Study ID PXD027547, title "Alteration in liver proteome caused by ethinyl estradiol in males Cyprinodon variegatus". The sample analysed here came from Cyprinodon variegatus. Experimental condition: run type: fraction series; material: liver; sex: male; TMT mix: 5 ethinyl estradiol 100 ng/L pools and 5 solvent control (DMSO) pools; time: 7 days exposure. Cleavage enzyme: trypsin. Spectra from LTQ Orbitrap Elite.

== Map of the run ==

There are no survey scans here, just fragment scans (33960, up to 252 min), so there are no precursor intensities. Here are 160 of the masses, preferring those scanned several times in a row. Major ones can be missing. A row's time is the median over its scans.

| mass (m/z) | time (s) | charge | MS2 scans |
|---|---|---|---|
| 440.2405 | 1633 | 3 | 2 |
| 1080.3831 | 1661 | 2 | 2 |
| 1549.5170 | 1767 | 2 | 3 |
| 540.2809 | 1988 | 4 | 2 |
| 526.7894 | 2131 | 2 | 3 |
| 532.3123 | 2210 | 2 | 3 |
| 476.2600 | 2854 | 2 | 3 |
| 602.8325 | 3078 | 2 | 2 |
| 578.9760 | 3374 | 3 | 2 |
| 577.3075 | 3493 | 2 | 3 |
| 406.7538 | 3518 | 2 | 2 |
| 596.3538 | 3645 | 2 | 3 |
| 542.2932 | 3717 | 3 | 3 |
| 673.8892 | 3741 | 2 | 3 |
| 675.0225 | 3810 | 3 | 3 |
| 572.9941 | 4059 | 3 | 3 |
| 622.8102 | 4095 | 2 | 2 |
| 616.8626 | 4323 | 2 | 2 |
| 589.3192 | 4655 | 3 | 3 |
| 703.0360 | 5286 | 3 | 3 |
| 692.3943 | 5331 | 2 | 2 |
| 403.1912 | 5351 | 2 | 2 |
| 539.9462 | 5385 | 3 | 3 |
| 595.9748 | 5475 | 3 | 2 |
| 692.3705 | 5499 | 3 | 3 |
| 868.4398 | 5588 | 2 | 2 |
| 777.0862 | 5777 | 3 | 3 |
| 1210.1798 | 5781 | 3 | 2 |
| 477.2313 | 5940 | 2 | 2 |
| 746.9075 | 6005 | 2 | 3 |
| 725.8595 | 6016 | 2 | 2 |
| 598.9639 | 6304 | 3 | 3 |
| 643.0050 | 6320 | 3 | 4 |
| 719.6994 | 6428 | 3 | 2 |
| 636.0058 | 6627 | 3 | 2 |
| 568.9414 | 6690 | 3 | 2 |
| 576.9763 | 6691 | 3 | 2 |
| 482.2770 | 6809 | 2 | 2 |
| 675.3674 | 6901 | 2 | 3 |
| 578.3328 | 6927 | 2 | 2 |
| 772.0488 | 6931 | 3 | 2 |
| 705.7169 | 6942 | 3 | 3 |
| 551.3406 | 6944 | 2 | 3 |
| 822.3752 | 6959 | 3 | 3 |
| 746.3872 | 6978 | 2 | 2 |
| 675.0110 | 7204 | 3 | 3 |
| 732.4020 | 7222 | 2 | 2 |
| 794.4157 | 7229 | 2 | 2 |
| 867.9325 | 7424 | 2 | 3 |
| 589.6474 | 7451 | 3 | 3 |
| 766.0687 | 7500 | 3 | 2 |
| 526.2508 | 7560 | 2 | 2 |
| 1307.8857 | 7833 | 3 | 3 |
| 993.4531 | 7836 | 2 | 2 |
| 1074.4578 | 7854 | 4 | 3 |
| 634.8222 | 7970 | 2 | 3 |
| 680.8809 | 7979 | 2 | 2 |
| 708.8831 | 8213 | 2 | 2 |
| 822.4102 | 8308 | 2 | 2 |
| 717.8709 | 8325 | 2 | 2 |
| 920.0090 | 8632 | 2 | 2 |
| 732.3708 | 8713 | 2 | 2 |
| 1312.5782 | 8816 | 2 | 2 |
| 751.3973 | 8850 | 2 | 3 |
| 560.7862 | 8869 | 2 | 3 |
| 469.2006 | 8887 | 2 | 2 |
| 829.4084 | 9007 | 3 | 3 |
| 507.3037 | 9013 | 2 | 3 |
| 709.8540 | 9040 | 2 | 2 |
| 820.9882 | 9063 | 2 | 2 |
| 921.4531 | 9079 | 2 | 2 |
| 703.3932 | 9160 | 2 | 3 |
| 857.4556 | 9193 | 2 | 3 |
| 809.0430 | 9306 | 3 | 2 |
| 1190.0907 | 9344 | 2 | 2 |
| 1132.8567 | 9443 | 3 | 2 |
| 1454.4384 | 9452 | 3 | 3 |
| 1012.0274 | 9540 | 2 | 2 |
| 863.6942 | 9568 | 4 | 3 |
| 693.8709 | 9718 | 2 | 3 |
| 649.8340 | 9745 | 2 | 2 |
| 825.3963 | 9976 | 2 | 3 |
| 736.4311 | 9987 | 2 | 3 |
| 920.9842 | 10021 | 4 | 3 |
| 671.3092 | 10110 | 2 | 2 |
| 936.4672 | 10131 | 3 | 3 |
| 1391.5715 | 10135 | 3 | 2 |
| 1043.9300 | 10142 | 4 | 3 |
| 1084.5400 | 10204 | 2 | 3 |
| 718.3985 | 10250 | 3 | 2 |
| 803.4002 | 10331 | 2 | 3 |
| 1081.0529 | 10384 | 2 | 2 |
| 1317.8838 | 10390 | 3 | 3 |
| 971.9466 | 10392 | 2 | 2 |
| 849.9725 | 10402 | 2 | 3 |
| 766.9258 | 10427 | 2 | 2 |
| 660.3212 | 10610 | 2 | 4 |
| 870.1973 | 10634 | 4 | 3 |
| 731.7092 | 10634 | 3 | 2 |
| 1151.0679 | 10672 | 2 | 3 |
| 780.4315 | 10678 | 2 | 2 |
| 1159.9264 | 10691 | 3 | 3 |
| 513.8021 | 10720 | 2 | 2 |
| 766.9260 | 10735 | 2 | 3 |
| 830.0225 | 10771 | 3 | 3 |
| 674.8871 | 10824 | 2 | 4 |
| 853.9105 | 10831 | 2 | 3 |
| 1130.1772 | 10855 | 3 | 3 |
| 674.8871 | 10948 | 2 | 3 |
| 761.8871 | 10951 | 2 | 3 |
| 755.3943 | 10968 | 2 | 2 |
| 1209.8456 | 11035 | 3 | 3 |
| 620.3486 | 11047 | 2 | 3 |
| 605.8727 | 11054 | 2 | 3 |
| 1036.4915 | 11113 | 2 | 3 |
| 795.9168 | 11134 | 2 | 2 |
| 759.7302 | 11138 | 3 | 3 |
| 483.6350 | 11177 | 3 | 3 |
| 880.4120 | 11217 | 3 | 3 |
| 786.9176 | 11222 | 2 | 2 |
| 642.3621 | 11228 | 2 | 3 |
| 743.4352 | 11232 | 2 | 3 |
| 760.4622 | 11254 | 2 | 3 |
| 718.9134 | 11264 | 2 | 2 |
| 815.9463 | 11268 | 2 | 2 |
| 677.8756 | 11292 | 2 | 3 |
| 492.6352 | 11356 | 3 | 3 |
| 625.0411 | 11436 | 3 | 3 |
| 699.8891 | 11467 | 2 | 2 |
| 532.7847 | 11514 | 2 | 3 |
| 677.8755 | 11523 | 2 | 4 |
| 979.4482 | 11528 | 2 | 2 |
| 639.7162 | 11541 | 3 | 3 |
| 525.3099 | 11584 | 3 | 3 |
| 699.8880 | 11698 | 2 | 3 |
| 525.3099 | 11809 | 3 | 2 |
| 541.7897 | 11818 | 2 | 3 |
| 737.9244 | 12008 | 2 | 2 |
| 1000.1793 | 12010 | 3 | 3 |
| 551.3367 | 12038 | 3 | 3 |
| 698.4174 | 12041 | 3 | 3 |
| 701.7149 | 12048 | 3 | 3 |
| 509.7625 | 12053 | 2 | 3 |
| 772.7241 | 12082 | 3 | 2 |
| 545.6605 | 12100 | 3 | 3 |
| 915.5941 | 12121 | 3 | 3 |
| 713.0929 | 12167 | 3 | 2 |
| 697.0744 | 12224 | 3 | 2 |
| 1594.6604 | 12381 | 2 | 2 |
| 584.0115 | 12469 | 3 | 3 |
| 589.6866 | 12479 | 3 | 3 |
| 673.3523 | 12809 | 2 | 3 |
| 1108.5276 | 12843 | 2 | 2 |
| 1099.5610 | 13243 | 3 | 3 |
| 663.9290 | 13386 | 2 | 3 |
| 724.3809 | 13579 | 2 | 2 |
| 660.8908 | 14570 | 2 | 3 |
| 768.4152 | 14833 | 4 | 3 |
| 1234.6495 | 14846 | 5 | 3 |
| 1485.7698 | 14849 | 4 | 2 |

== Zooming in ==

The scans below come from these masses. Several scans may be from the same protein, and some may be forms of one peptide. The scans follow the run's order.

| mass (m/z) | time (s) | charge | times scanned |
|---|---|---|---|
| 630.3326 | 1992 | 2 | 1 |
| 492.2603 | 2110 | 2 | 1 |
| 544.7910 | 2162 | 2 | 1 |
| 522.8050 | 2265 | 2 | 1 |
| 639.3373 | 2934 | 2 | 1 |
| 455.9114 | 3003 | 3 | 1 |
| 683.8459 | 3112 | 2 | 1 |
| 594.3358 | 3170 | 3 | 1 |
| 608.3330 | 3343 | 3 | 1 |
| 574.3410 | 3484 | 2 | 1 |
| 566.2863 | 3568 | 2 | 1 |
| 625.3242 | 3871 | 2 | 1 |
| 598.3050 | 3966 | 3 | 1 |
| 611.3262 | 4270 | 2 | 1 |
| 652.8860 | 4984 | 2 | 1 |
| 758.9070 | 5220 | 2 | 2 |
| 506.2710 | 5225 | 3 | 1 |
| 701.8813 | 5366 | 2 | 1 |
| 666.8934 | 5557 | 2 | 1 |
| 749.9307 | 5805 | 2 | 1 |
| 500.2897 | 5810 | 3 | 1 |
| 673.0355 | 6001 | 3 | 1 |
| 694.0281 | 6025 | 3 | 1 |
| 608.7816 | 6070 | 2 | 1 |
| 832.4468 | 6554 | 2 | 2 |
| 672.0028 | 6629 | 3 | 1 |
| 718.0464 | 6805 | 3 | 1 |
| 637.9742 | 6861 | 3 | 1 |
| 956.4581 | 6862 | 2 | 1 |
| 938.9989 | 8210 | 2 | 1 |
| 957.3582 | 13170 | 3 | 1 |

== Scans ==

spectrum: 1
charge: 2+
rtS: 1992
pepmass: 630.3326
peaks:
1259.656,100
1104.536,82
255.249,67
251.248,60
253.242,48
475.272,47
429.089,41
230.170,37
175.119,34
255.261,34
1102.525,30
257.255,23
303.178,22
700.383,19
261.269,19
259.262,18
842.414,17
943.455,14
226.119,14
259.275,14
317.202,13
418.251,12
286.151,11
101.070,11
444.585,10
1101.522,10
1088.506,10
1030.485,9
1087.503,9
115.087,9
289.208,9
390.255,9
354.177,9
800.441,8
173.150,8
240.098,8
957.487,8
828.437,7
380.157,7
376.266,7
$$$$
Interpreted peaks: 175.119 (y1), 303.178 (y2), 842.414 (y7), 943.455 (y8), 317.202 (b1), 418.251 (b2), 475.272 (b3), 700.383 (b5), 828.437 (b6), 957.487 (b7), 286.151 (y2-NH3), 289.208 (a1), 390.255 (a2), 1259.656 (p), 354.177 (internal PQQ), 101.070 (Q immonium), 230.170 (intact tag)
Assignment: (tmt)-STGPQQEQR (near certain)

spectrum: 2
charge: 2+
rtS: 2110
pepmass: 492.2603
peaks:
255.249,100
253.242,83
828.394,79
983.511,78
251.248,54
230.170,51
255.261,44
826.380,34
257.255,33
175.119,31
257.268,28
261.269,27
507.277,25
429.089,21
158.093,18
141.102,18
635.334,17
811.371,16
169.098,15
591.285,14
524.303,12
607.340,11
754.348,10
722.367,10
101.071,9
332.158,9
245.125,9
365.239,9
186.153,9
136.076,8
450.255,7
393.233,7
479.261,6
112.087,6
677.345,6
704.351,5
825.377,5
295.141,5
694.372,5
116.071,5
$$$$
Interpreted peaks: 175.119 (y1), 591.285 (y6), 393.233 (b1), 450.255 (b2), 507.277 (b3), 635.334 (b4), 722.367 (b5), 158.093 (y1-NH3), 245.125 (y2-NH3), 332.158 (y3-NH3), 704.351 (b5-H2O), 365.239 (a1), 607.340 (a4), 694.372 (a5), 983.511 (p), 101.071 (Q immonium), 112.087 (R-NH3 immonium), 136.076 (Y immonium), 230.170 (intact tag)
Assignment: (tmt)-YGGQSSR (very likely)

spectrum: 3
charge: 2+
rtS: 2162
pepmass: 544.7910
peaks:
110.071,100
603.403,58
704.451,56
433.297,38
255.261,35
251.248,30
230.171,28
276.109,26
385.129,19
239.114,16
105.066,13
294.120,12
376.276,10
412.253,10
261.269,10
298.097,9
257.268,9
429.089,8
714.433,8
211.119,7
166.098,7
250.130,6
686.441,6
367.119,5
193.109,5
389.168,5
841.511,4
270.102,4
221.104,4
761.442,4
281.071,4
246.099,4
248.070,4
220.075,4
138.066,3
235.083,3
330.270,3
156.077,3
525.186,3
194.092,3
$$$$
Interpreted peaks: 376.276 (y1), 433.297 (y2), 603.403 (y4), 704.451 (y5), 841.511 (y6), 248.070 (b2), 385.129 (b3), 686.441 (y5-H2O), 412.253 (y6-H2O++), 367.119 (b3-H2O), 525.186 (b5-H2O), 220.075 (a2), 211.119 (internal HT-CO), 221.104 (internal HT-H2O), 239.114 (internal HT), 270.102 (internal C(cam)H-CO), 298.097 (internal C(cam)H), 110.071 (H immonium), 230.171 (intact tag)
Assignment: SC(cam)HTGLGK(tmt) (near certain)

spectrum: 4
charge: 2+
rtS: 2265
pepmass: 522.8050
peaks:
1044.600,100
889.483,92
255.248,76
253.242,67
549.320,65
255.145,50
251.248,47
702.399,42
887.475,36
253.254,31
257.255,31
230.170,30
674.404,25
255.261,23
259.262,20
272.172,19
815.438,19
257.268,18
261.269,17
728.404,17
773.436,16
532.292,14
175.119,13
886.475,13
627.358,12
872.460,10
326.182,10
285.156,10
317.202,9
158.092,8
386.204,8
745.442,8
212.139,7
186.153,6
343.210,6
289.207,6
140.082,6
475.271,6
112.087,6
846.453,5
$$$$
Interpreted peaks: 175.119 (y1), 272.172 (y2), 627.358 (y6), 728.404 (y7), 317.202 (b1), 475.271 (b3), 773.436 (b6), 158.092 (y1-NH3), 255.145 (y2-NH3), 289.207 (a1), 745.442 (a6), 1044.600 (p), 112.087 (R-NH3 immonium), 230.170 (intact tag)
Assignment: (tmt)-STGQLGPR (near certain)

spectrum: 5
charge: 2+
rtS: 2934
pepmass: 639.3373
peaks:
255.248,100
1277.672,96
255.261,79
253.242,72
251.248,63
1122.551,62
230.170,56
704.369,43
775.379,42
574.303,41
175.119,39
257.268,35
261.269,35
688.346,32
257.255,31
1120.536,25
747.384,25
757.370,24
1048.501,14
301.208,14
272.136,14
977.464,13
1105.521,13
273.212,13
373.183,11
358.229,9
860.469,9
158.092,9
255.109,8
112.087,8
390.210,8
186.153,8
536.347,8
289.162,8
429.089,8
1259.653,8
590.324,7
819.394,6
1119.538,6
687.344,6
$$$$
Interpreted peaks: 175.119 (y1), 289.162 (y2), 390.210 (y3), 590.324 (y5), 704.369 (y6), 819.394 (y7), 977.464 (y9), 301.208 (b1), 358.229 (b2), 574.303 (b4), 688.346 (b5), 775.379 (b6), 158.092 (y1-NH3), 272.136 (y2-NH3), 373.183 (y3-NH3), 687.344 (y6-NH3), 757.370 (b6-H2O), 273.212 (a1), 747.384 (a6), 1277.672 (p), 112.087 (R-NH3 immonium), 230.170 (intact tag)
Assignment: (tmt)-AGTDNSITNR (near certain)

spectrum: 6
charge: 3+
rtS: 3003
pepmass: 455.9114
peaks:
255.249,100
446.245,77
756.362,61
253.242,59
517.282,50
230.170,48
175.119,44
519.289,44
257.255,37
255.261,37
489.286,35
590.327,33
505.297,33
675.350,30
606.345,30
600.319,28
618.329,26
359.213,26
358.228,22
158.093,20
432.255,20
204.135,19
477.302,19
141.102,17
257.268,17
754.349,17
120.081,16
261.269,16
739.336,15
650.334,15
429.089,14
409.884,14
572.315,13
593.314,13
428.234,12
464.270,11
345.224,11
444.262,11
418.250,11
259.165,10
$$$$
Interpreted peaks: 175.119 (y1), 345.224 (y3), 432.255 (y4), 519.289 (y5), 590.327 (y6), 359.213 (b1), 446.245 (b2), 517.282 (b3), 618.329 (b4), 675.350 (b5), 158.093 (y1-NH3), 572.315 (y6-H2O), 428.234 (b2-H2O), 600.319 (b4-H2O), 418.250 (a2), 489.286 (a3), 230.170 (intact tag)
Assignment: (tmt)-ESATGTASSGIR (near certain)

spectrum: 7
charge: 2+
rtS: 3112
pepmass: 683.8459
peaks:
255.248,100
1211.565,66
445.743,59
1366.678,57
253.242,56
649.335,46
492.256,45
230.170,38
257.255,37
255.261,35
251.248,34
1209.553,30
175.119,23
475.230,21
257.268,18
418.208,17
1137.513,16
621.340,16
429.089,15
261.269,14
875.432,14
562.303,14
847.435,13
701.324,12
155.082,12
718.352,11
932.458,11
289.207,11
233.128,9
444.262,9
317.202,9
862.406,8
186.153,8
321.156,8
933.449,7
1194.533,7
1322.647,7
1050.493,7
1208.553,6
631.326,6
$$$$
Interpreted peaks: 175.119 (y1), 492.256 (y4), 718.352 (y6), 862.406 (y8), 1050.493 (y10), 317.202 (b1), 562.303 (b4), 649.335 (b5), 875.432 (b7), 932.458 (b8), 321.156 (y2-NH3), 418.208 (y3-NH3), 701.324 (y6-NH3), 631.326 (b5-H2O), 289.207 (a1), 621.340 (a5), 847.435 (a7), 1366.678 (p), 230.170 (intact tag)
Assignment: (tmt)-STSGSPEGPYR (near certain)

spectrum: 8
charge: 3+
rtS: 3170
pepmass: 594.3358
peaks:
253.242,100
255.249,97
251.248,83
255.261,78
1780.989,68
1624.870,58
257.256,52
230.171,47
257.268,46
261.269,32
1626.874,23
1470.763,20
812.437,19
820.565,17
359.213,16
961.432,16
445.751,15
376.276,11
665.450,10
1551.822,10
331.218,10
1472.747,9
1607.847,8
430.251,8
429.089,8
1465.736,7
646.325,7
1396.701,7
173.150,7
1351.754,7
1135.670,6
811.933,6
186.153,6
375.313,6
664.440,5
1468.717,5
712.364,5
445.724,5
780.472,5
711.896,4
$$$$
Interpreted peaks: 376.276 (y1), 820.565 (y3), 1135.670 (y6), 1351.754 (y8), 711.896 (y9++), 359.213 (b1), 430.251 (b2), 646.325 (b4), 961.432 (b7), 331.218 (a1), 1780.989 (p), 230.171 (intact tag)
Assignment: (tmt)-EASEAEDSK(tmt)K(tmt) (very likely)

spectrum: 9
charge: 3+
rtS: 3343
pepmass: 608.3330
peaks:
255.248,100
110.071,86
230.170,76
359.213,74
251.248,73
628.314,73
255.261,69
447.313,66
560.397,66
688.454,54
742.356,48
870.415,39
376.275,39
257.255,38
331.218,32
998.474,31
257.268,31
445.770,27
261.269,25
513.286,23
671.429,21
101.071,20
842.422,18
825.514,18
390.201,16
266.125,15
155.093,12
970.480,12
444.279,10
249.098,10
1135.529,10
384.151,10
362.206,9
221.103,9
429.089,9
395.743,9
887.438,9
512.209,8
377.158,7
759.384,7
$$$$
Interpreted peaks: 376.275 (y1), 447.313 (y2), 560.397 (y3), 688.454 (y4), 825.514 (y5), 359.213 (b1), 513.286 (b3), 628.314 (b4), 742.356 (b5), 870.415 (b6), 998.474 (b7), 1135.529 (b8), 671.429 (y4-NH3), 331.218 (a1), 842.422 (a6), 970.480 (a7), 266.125 (internal QH), 384.151 (internal PGDN), 512.209 (internal PGDNQ), 101.071 (Q immonium), 110.071 (H immonium), 230.170 (intact tag)
Assignment: (tmt)-EPGDNQQHQLAK(tmt) (near certain)

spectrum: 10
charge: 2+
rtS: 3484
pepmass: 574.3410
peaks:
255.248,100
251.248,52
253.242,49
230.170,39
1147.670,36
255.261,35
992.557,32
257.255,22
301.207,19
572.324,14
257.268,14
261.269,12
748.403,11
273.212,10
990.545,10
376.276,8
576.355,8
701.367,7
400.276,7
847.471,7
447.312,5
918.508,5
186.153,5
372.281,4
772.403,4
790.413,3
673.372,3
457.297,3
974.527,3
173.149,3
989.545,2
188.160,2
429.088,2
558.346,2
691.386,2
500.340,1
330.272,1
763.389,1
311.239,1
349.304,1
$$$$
Interpreted peaks: 376.276 (y1), 447.312 (y2), 576.355 (y3), 691.386 (y4), 748.403 (y5), 847.471 (y6), 301.207 (b1), 400.276 (b2), 457.297 (b3), 572.324 (b4), 701.367 (b5), 772.403 (b6), 558.346 (y3-H2O), 673.372 (y4-H2O), 273.212 (a1), 372.281 (a2), 1147.670 (p), 230.170 (intact tag)
Assignment: (tmt)-AVGDEAK(tmt) (very likely)

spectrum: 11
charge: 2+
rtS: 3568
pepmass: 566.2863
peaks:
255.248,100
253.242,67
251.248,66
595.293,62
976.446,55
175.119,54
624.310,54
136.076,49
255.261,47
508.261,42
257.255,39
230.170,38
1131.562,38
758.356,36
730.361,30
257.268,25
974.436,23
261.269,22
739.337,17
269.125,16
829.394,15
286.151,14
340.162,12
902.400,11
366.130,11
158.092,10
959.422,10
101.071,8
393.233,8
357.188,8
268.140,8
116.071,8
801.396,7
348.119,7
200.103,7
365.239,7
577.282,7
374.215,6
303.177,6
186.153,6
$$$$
Interpreted peaks: 175.119 (y1), 303.177 (y2), 374.215 (y3), 624.310 (y5), 739.337 (y6), 393.233 (b1), 508.261 (b2), 595.293 (b3), 758.356 (b4), 829.394 (b5), 158.092 (y1-NH3), 286.151 (y2-NH3), 357.188 (y3-NH3), 577.282 (b3-H2O), 365.239 (a1), 730.361 (a4), 801.396 (a5), 1131.562 (p), 348.119 (internal DSY-H2O), 366.130 (internal DSY), 101.071 (Q immonium), 136.076 (Y immonium), 230.170 (intact tag)
Assignment: (tmt)-YDSYAQR (near certain)

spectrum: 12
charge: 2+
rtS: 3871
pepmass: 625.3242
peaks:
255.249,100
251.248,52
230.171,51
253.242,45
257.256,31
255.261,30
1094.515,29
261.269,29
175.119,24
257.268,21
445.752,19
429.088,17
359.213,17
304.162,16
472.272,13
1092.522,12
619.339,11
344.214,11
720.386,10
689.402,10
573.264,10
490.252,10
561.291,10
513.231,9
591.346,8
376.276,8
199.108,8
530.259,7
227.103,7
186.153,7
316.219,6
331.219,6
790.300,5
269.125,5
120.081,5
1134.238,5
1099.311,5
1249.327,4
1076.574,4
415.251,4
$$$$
Interpreted peaks: 175.119 (y1), 304.162 (y2), 530.259 (y4), 344.214 (b1), 415.251 (b2), 472.272 (b3), 619.339 (b4), 720.386 (b5), 513.231 (y4-NH3), 316.219 (a1), 591.346 (a4), 120.081 (F immonium), 230.171 (intact tag)
Assignment: (tmt)-NAGFTPEER (near certain)

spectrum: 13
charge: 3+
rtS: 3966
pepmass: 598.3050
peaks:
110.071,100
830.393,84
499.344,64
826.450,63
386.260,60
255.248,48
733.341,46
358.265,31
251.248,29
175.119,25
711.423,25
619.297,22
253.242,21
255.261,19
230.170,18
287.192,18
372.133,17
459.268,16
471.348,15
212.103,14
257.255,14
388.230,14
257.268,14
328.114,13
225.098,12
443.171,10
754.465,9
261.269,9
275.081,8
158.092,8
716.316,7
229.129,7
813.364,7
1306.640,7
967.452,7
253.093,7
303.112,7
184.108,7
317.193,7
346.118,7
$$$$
Interpreted peaks: 175.119 (y1), 317.193 (y3), 388.230 (y4), 459.268 (y5), 619.297 (y6), 733.341 (y7), 830.393 (y8), 967.452 (y9), 287.192 (b1), 386.260 (b2), 499.344 (b3), 711.423 (b5), 826.450 (b6), 158.092 (y1-NH3), 229.129 (y2-NH3), 716.316 (y7-NH3), 813.364 (y8-NH3), 358.265 (a2), 471.348 (a3), 184.108 (internal PN-CO), 212.103 (internal PN), 225.098 (internal DH-CO), 253.093 (internal DH), 275.081 (internal NC(cam)), 303.112 (internal C(cam)AA), 328.114 (internal PDD), 346.118 (internal NC(cam)A), 372.133 (internal PNC(cam)), 443.171 (internal PNC(cam)A), 110.071 (H immonium), 230.170 (intact tag)
Assignment: (tmt)-GVLPDDHPNC(cam)AAAAR (near certain)

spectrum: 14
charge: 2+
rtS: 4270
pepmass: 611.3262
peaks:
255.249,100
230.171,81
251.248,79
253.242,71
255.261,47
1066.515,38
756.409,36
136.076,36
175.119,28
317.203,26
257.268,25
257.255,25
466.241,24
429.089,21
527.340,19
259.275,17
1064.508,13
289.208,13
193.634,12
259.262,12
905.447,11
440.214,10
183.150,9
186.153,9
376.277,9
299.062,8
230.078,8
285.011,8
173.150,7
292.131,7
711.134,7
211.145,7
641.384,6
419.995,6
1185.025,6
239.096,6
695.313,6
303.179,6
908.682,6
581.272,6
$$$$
Interpreted peaks: 175.119 (y1), 303.179 (y2), 466.241 (y3), 581.272 (y4), 695.313 (y5), 905.447 (y7), 317.203 (b1), 527.340 (b3), 641.384 (b4), 756.409 (b5), 289.208 (a1), 440.214 (internal PLND), 136.076 (Y immonium), 230.171 (intact tag)
Assignment: (tmt)-SPLNDYQR (near certain)

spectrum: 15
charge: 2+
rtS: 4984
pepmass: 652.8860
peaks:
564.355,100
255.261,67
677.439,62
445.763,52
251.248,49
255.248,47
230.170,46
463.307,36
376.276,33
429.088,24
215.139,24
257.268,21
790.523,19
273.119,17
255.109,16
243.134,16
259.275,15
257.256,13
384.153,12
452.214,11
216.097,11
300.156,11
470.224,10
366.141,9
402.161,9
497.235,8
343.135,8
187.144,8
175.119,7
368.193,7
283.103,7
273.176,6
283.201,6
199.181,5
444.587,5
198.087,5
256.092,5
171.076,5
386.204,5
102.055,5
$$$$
Interpreted peaks: 376.276 (y1), 463.307 (y2), 564.355 (y3), 677.439 (y4), 790.523 (y5), 243.134 (b2), 300.156 (b3), 497.235 (b5-H2O), 215.139 (a2), 255.109 (internal GNT-H2O), 273.119 (internal GNT), 386.204 (internal GNTL), 402.161 (internal EGNT), 102.055 (E immonium), 230.170 (intact tag)
Assignment: IEGNTLITSK(tmt) (near certain)

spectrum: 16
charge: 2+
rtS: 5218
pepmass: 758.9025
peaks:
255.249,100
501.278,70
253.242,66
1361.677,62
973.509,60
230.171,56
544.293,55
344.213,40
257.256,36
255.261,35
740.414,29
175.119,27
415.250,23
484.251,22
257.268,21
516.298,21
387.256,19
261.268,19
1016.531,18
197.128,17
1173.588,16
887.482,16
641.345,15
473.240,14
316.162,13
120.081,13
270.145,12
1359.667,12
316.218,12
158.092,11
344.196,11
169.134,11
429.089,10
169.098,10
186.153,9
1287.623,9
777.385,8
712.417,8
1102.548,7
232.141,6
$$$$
Interpreted peaks: 175.119 (y1), 232.141 (y2), 501.278 (y5), 777.385 (y7), 973.509 (y9), 1102.548 (y10), 1173.588 (y11), 344.213 (b1), 415.250 (b2), 544.293 (b3), 641.345 (b4), 740.414 (b5), 887.482 (b6), 1016.531 (b7), 158.092 (y1-NH3), 316.162 (y3-NH3), 484.251 (y5-NH3), 316.218 (a1), 387.256 (a2), 516.298 (a3), 712.417 (a5), 169.098 (internal PA), 169.134 (internal PV-CO), 197.128 (internal PV), 270.145 (internal PAT), 344.196 (internal PVF), 473.240 (internal EPVF), 120.081 (F immonium), 230.171 (intact tag)
Assignment: (tmt)-NAEPVFEPATGR (near certain)

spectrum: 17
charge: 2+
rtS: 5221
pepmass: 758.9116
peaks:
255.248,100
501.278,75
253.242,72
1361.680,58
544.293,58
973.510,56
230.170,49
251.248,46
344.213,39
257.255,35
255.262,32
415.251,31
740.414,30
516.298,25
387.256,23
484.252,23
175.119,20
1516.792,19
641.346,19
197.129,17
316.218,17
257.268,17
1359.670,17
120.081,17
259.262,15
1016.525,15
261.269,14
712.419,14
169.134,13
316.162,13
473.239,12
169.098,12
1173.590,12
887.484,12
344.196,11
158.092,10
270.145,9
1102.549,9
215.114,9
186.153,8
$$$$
Same precursor as scan 16 and at about the same time. Recurring here: scan 16's b5, b6, b7, y1, y5, y9, y10 and y11.
Interpreted peaks: 175.119 (y1), 501.278 (y5), 973.510 (y9), 1102.549 (y10), 1173.590 (y11), 344.213 (b1), 415.251 (b2), 544.293 (b3), 641.346 (b4), 740.414 (b5), 887.484 (b6), 1016.525 (b7), 158.092 (y1-NH3), 215.114 (y2-NH3), 316.162 (y3-NH3), 484.252 (y5-NH3), 316.218 (a1), 387.256 (a2), 516.298 (a3), 712.419 (a5), 1516.792 (p), 169.098 (internal PA), 169.134 (internal PV-CO), 197.129 (internal PV), 270.145 (internal PAT), 344.196 (internal PVF), 473.239 (internal EPVF), 120.081 (F immonium), 230.170 (intact tag)
Assignment: (tmt)-NAEPVFEPATGR (very likely)

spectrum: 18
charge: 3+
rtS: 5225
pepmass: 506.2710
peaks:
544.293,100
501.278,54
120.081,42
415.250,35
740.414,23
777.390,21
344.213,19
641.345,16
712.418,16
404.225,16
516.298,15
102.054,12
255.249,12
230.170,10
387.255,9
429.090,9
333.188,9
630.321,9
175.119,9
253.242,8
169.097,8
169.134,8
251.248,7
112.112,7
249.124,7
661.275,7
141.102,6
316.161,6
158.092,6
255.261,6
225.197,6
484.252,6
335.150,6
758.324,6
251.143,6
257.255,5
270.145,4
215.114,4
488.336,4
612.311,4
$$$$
Same neutral mass as scan 16, at another charge and at about the same time. Shared peaks include scan 16's b1, b2, b3, b4, b5, y1, y5 and y7.
Interpreted peaks: 175.119 (y1), 333.188 (y3), 404.225 (y4), 501.278 (y5), 251.143 (y5++), 630.321 (y6), 777.390 (y7), 344.213 (b1), 415.250 (b2), 544.293 (b3), 641.345 (b4), 740.414 (b5), 158.092 (y1-NH3), 215.114 (y2-NH3), 316.161 (y3-NH3), 484.252 (y5-NH3), 612.311 (y6-H2O), 387.255 (a2), 516.298 (a3), 712.418 (a5), 141.102 (internal PA-CO), 169.097 (internal PA), 270.145 (internal PAT), 102.054 (E immonium), 120.081 (F immonium), 230.170 (intact tag)
Assignment: (tmt)-NAEPVFEPATGR (near certain)

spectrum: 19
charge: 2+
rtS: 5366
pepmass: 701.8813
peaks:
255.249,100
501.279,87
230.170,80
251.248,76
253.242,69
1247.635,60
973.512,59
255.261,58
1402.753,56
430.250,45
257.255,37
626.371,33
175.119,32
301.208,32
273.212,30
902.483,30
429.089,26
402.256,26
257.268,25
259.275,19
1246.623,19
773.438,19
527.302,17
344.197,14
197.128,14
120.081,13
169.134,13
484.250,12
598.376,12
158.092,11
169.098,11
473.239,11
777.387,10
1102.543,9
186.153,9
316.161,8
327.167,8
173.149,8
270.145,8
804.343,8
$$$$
Compared with scan 16, the neutral mass is about 114.04 Da lighter. The peaks in common include that scan's y1, y5, y7 and y9. Shifted by that mass: scan 16's b2 to 301.208 (b1 here), b3 to 430.250 (b2 here), b4 to 527.302 (b3 here), b5 to 626.371 (b4 here), b6 to 773.438 (b5 here).
Interpreted peaks: 175.119 (y1), 501.279 (y5), 777.387 (y7), 973.512 (y9), 301.208 (b1), 430.250 (b2), 527.302 (b3), 626.371 (b4), 773.438 (b5), 902.483 (b6), 158.092 (y1-NH3), 316.161 (y3-NH3), 484.250 (y5-NH3), 273.212 (a1), 402.256 (a2), 598.376 (a4), 1402.753 (p), 270.145 (internal PAT), 327.167 (internal PATG), 344.197 (internal PVF), 473.239 (internal EPVF), 120.081 (F immonium), 230.170 (intact tag)
Assignment: (tmt)-AEPVFEPATGR (near certain)

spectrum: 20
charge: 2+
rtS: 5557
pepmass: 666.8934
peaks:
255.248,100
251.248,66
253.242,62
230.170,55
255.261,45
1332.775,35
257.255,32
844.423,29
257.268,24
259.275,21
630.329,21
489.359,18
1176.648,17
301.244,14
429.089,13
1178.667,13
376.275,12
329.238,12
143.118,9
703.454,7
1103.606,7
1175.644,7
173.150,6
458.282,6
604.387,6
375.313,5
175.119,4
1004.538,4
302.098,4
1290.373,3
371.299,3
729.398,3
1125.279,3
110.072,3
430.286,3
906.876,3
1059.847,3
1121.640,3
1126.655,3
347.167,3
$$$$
Interpreted peaks: 376.275 (y1), 489.359 (y2), 604.387 (y3), 703.454 (y4), 1004.538 (y7), 329.238 (b1), 458.282 (b2), 630.329 (b4), 729.398 (b5), 844.423 (b6), 301.244 (a1), 430.286 (a2), 1332.775 (p), 230.170 (intact tag)
Assignment: (tmt)-VEGDVDIK(tmt) (very likely)

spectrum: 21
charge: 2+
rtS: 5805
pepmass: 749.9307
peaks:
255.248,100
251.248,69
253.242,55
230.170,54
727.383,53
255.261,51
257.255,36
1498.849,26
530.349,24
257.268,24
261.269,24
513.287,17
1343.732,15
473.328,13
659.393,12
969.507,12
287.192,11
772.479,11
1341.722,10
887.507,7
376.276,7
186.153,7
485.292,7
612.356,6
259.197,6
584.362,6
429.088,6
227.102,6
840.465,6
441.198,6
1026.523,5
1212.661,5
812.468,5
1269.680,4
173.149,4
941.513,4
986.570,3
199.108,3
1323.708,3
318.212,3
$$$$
Interpreted peaks: 376.276 (y1), 473.328 (y2), 530.349 (y3), 659.393 (y4), 772.479 (y5), 887.507 (y6), 986.570 (y7), 1212.661 (y9), 287.192 (b1), 513.287 (b3), 612.356 (b4), 727.383 (b5), 840.465 (b6), 969.507 (b7), 1026.523 (b8), 259.197 (a1), 485.292 (a3), 584.362 (a4), 812.468 (a6), 941.513 (a7), 1498.849 (p), 441.198 (internal PEVD), 230.170 (intact tag)
Assignment: (tmt)-GPEVDIEGPK(tmt) (near certain)

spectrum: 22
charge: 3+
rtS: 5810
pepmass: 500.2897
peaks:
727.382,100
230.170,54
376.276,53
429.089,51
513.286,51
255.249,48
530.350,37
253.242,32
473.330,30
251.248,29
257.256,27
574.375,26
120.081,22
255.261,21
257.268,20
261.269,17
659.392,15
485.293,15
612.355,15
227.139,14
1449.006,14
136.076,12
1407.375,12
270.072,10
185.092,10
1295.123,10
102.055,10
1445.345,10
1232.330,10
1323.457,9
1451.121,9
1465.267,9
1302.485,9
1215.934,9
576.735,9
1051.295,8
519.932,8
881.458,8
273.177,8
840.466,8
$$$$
The same neutral mass as scan 21, at another charge and at about the same time. Shared peaks include that scan's b3, b4, b5, b6, y1, y2, y3 and y4.
Interpreted peaks: 376.276 (y1), 473.330 (y2), 530.350 (y3), 659.392 (y4), 513.286 (b3), 612.355 (b4), 727.382 (b5), 840.466 (b6), 485.293 (a3), 102.055 (E immonium), 230.170 (intact tag)
Assignment: (tmt)-GPEVDIEGPK(tmt) (near certain)

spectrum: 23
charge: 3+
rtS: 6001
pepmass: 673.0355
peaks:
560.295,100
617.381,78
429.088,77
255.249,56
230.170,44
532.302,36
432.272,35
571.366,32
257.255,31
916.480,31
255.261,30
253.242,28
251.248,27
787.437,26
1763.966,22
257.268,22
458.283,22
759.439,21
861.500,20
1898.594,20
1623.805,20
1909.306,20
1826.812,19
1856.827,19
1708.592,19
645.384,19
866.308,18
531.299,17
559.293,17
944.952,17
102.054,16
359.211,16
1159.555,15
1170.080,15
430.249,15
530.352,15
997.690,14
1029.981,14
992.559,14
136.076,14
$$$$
Interpreted peaks: 617.381 (y4), 359.211 (b1), 458.283 (b2), 571.366 (b3), 787.437 (b5), 916.480 (b6), 1159.555 (b8), 1623.805 (b13-H2O), 759.439 (a5), 102.054 (E immonium), 230.170 (intact tag)
Assignment: (tmt)-EVLSEENEIQPSGK(tmt) (near certain)

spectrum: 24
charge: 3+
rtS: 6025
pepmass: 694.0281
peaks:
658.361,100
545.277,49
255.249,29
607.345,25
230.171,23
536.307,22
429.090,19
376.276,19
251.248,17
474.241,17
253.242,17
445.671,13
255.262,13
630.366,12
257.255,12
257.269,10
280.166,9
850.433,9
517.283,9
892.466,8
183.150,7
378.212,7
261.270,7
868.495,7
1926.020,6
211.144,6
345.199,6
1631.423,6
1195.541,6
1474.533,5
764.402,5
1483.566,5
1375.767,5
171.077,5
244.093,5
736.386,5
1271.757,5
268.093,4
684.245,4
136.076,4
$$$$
Interpreted peaks: 376.276 (y1), 536.307 (y2), 607.345 (y3), 736.386 (y4), 850.433 (y5), 345.199 (b1), 474.241 (b2), 545.277 (b3), 658.361 (b4), 868.495 (b6), 1195.541 (y9-NH3), 517.283 (a3), 630.366 (a4), 183.150 (internal LP-CO), 211.144 (internal LP), 244.093 (internal NE), 230.171 (intact tag)
Assignment: (tmt)-DEALPLSTSSNEAC(cam)K(tmt) (near certain)

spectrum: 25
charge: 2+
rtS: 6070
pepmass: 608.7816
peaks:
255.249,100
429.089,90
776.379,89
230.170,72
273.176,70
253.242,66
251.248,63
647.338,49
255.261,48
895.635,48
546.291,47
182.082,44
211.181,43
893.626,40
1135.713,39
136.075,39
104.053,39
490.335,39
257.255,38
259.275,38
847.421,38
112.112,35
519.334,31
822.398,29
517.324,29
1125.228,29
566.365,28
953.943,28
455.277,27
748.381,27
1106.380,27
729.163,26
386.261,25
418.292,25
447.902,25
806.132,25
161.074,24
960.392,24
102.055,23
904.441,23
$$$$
Interpreted peaks: 182.082 (y1), 386.261 (b2), 546.291 (b3), 647.338 (b4), 776.379 (b5), 847.421 (b6), 904.441 (b7), 102.055 (E immonium), 104.053 (M immonium), 136.075 (Y immonium), 230.170 (intact tag)
Assignment: (tmt)-GVC(cam)TEAGMY (near certain)

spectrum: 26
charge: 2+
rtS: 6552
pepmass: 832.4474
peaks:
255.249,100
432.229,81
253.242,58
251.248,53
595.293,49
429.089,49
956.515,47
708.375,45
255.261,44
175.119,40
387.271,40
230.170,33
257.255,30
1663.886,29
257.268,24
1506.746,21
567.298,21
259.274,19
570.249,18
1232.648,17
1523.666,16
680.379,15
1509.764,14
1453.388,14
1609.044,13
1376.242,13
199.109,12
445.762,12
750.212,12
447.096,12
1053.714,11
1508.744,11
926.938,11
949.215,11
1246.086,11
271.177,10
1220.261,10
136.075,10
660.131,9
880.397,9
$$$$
Interpreted peaks: 175.119 (y1), 387.271 (y3), 956.515 (y8), 432.229 (b2), 595.293 (b3), 708.375 (b4), 271.177 (y2-NH3), 567.298 (a3), 680.379 (a4), 1663.886 (p), 570.249 (internal PTQQD), 136.075 (Y immonium), 230.170 (intact tag)
Assignment: (tmt)-SDYIPTQQDVLR (very likely)

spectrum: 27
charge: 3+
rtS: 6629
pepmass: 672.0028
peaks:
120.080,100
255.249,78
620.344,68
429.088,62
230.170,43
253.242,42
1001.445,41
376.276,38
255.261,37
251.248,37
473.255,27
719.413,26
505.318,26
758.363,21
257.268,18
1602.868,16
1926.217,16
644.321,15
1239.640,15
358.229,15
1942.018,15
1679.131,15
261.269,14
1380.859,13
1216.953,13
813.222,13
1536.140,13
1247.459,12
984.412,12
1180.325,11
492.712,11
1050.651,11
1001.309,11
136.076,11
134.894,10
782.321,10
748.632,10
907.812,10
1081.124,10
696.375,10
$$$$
Interpreted peaks: 376.276 (y1), 505.318 (y2), 620.344 (y3), 719.413 (y4), 358.229 (b1), 473.255 (b2), 644.321 (b4), 758.363 (b5), 1001.445 (b7), 984.412 (b7-NH3), 120.080 (F immonium), 230.170 (intact tag)
Assignment: (tmt)-QDGNNQDFFVDEK(tmt) (near certain)

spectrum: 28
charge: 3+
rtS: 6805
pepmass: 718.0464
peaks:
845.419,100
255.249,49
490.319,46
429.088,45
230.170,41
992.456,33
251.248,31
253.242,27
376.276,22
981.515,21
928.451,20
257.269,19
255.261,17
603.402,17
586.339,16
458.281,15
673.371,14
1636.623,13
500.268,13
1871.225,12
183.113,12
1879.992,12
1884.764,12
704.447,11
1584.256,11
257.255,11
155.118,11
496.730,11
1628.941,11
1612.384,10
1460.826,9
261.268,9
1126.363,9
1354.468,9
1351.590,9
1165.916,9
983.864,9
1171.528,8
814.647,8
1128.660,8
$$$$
Interpreted peaks: 376.276 (y1), 490.319 (y2), 603.402 (y3), 704.447 (y4), 458.281 (b2), 586.339 (b3), 673.371 (b4), 845.419 (b6), 992.456 (b7), 928.451 (b7-CH4SO), 230.170 (intact tag)
Assignment: (tmt)-IDQSGDM(ox)VEVETLNK(tmt) (near certain)

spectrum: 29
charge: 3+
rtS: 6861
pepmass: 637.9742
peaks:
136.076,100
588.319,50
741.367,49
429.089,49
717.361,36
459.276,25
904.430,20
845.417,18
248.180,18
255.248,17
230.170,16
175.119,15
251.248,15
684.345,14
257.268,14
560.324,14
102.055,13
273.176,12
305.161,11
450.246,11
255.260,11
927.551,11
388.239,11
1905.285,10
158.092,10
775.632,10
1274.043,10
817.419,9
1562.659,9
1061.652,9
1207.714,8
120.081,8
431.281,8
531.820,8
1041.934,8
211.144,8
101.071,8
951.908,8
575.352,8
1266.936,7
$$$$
Interpreted peaks: 175.119 (y1), 450.246 (y4), 684.345 (y6), 741.367 (y7), 904.430 (y8), 388.239 (b2), 459.276 (b3), 588.319 (b4), 717.361 (b5), 845.417 (b6), 158.092 (y1-NH3), 305.161 (y2-NH3), 431.281 (a3), 560.324 (a4), 817.419 (a6), 101.071 (Q immonium), 102.055 (E immonium), 120.081 (F immonium), 136.076 (Y immonium), 230.170 (intact tag)
Assignment: (tmt)-ASAEEQYYGYAGAFR (near certain)

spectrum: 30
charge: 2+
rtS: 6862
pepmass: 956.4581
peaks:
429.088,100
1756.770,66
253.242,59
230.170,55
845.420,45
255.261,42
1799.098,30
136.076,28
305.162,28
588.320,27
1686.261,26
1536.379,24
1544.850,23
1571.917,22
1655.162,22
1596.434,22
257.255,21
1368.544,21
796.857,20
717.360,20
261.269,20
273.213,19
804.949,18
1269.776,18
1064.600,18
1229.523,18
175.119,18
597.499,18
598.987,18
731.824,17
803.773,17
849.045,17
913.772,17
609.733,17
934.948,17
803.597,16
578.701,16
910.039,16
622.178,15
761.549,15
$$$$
The same neutral mass as scan 29, in a different charge state and at about the same time. Shared peaks include scan 29's b4, b5, b6 and y1.
Interpreted peaks: 175.119 (y1), 588.320 (b4), 717.360 (b5), 845.420 (b6), 305.162 (y2-NH3), 273.213 (a1), 136.076 (Y immonium), 230.170 (intact tag)
Assignment: (tmt)-ASAEEQYYGYAGAFR (very likely)

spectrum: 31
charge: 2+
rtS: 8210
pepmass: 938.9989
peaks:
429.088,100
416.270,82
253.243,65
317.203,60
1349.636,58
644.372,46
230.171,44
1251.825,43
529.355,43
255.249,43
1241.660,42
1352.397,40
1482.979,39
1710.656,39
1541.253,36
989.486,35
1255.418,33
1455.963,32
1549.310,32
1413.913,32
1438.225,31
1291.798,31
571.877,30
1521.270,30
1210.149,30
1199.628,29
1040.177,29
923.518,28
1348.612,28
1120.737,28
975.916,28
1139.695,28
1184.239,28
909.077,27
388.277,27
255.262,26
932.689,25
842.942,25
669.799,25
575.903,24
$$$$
Interpreted peaks: 644.372 (y5), 989.486 (y8), 317.203 (b1), 416.270 (b2), 529.355 (b3), 388.277 (a2), 230.171 (intact tag)
Assignment: (tmt)-SVLPFDTEDEVIQR (likely)

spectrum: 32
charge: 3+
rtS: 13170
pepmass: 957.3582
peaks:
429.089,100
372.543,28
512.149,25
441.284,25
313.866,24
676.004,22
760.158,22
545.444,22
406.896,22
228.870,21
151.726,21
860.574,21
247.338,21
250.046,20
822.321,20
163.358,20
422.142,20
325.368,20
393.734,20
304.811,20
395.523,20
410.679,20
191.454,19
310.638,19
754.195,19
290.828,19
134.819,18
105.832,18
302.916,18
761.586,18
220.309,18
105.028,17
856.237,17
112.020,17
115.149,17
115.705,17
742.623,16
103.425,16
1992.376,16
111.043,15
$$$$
Interpreted peaks: no ion series assigned
Assignment: no peptide assigned

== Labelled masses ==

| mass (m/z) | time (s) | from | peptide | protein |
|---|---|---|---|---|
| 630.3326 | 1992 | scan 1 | (tmt)-STGPQQEQR | Nipsnap homolog 3A (C. elegans) (A0A3Q2DSA3) |
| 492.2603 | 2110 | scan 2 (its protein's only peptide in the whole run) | (tmt)-YGGQSSR | EBP like (A0A3Q2G2U2) (rests on one peptide) |
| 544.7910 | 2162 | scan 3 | SC(cam)HTGLGK(tmt) | Serotransferrin (A0A3Q2DRA0) |
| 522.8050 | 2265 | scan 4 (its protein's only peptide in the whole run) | (tmt)-STGQLGPR | Furry homolog a (Drosophila) (A0A3Q2E335) (rests on one peptide) |
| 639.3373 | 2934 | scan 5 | (tmt)-AGTDNSITNR | Transmembrane protein 38B (A0A3Q2ECP9) |
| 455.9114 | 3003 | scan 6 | (tmt)-ESATGTASSGIR | Serotransferrin (A0A3Q2DRA0) |
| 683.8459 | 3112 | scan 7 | (tmt)-STSGSPEGPYR | long-chain-fatty-acid--CoA ligase (A0A3Q2DG37) |
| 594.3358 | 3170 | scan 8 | (tmt)-EASEAEDSK(tmt)K(tmt) | Transmembrane protein 38B (A0A3Q2ECP9) |
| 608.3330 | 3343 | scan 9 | (tmt)-EPGDNQQHQLAK(tmt) | Tetratricopeptide repeat protein 38 (A0A3Q2E5S9) |
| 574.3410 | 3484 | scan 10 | (tmt)-AVGDEAK(tmt) | Serotransferrin (A0A3Q2DRA0) |
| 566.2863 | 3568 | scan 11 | (tmt)-YDSYAQR | Nipsnap homolog 3A (C. elegans) (A0A3Q2DSA3) |
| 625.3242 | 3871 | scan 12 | (tmt)-NAGFTPEER | exodeoxyribonuclease III (A0A3Q2EI26) |
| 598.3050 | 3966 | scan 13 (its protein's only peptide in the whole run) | (tmt)-GVLPDDHPNC(cam)AAAAR | 2-hydroxyacyl-CoA lyase 1 (A0A3Q2E3F3) (rests on one peptide) |
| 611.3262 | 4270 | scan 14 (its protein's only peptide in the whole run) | (tmt)-SPLNDYQR | Macrophage stimulating 1 (A0A3Q2DW28) (rests on one peptide) |
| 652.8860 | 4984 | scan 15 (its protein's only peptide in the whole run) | IEGNTLITSK(tmt) | Saxitoxin and tetrodotoxin-binding protein 2-like (A0A3Q2C8W8) (rests on one peptide) |
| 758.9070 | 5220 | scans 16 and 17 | (tmt)-NAEPVFEPATGR | Aldehyde dehydrogenase 9 family, member A1a, tandem duplicate 2 (A0A3Q2CWT6) |
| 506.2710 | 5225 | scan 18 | (tmt)-NAEPVFEPATGR | Aldehyde dehydrogenase 9 family, member A1a, tandem duplicate 2 (A0A3Q2CWT6) |
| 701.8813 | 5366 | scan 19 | (tmt)-AEPVFEPATGR | Aldehyde dehydrogenase 9 family, member A1a, tandem duplicate 2 (A0A3Q2CWT6) |
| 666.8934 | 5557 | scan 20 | (tmt)-VEGDVDIK(tmt) | AHNAK nucleoprotein (A0A3Q2DG14) |
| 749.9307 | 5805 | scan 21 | (tmt)-GPEVDIEGPK(tmt) | AHNAK nucleoprotein (A0A3Q2DG14) |
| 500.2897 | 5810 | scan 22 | (tmt)-GPEVDIEGPK(tmt) | AHNAK nucleoprotein (A0A3Q2DG14) |
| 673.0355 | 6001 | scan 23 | (tmt)-EVLSEENEIQPSGK(tmt) | long-chain-fatty-acid--CoA ligase (A0A3Q2DG37) |
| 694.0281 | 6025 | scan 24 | (tmt)-DEALPLSTSSNEAC(cam)K(tmt) | Tetratricopeptide repeat protein 38 (A0A3Q2E5S9) |
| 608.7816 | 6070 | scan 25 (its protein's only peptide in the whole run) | (tmt)-GVC(cam)TEAGMY | 26S proteasome regulatory subunit 8 (A0A3Q2DF77) (rests on one peptide) |
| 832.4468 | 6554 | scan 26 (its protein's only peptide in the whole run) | (tmt)-SDYIPTQQDVLR | Guanine nucleotide-binding protein G(i) subunit alpha-2 (A0A3Q2DNJ8) (rests on one peptide) |
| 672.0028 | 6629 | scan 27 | (tmt)-QDGNNQDFFVDEK(tmt) | long-chain-fatty-acid--CoA ligase (A0A3Q2DG37) |
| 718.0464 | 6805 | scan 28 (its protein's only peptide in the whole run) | (tmt)-IDQSGDM(ox)VEVETLNK(tmt) | Amine oxidase (A0A3Q2DHG4) (rests on one peptide) |
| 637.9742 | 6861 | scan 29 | (tmt)-ASAEEQYYGYAGAFR | Serotransferrin (A0A3Q2DRA0) |
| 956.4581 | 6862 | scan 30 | (tmt)-ASAEEQYYGYAGAFR | Serotransferrin (A0A3Q2DRA0) |
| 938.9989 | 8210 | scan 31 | (tmt)-SVLPFDTEDEVIQR (uncertain) | Aldehyde dehydrogenase 9 family, member A1a, tandem duplicate 2 (A0A3Q2CWT6), if the peptide is right |
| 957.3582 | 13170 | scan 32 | not assigned | - |

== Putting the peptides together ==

- Scans 1 and 11: 2 peptides of Nipsnap homolog 3A (C. elegans) (A0A3Q2DSA3). These scans cover residues 29-37 and 92-98 of its 250 residues.
- Scans 3, 6, 10, 29 and 30: 4 peptides of Serotransferrin (A0A3Q2DRA0). These scans cover residues 125-132, 330-341, 506-512 and 515-529 of its 689 residues.
- Scans 5 and 8: 2 peptides of Transmembrane protein 38B (A0A3Q2ECP9). These scans cover residues 265-274 and 310-319 of its 321 residues.
- Scans 7, 23 and 27: 3 peptides of long-chain-fatty-acid--CoA ligase (A0A3Q2DG37). These scans cover residues 52-62, 102-115 and 408-420 of its 585 residues.
- Scans 9 and 24: 2 peptides of Tetratricopeptide repeat protein 38 (A0A3Q2E5S9). These scans cover residues 14-28 and 361-372 of its 466 residues.
- Scans 16, 17, 18 and 19: 2 peptides of Aldehyde dehydrogenase 9 family, member A1a, tandem duplicate 2 (A0A3Q2CWT6). These scans cover residues 38-49 of its 505 residues. Scan 31 may belong here too.
- Scans 20, 21 and 22: 2 peptides of AHNAK nucleoprotein (A0A3Q2DG14). These scans cover residues 261-268 and 635-644 of its 1752 residues.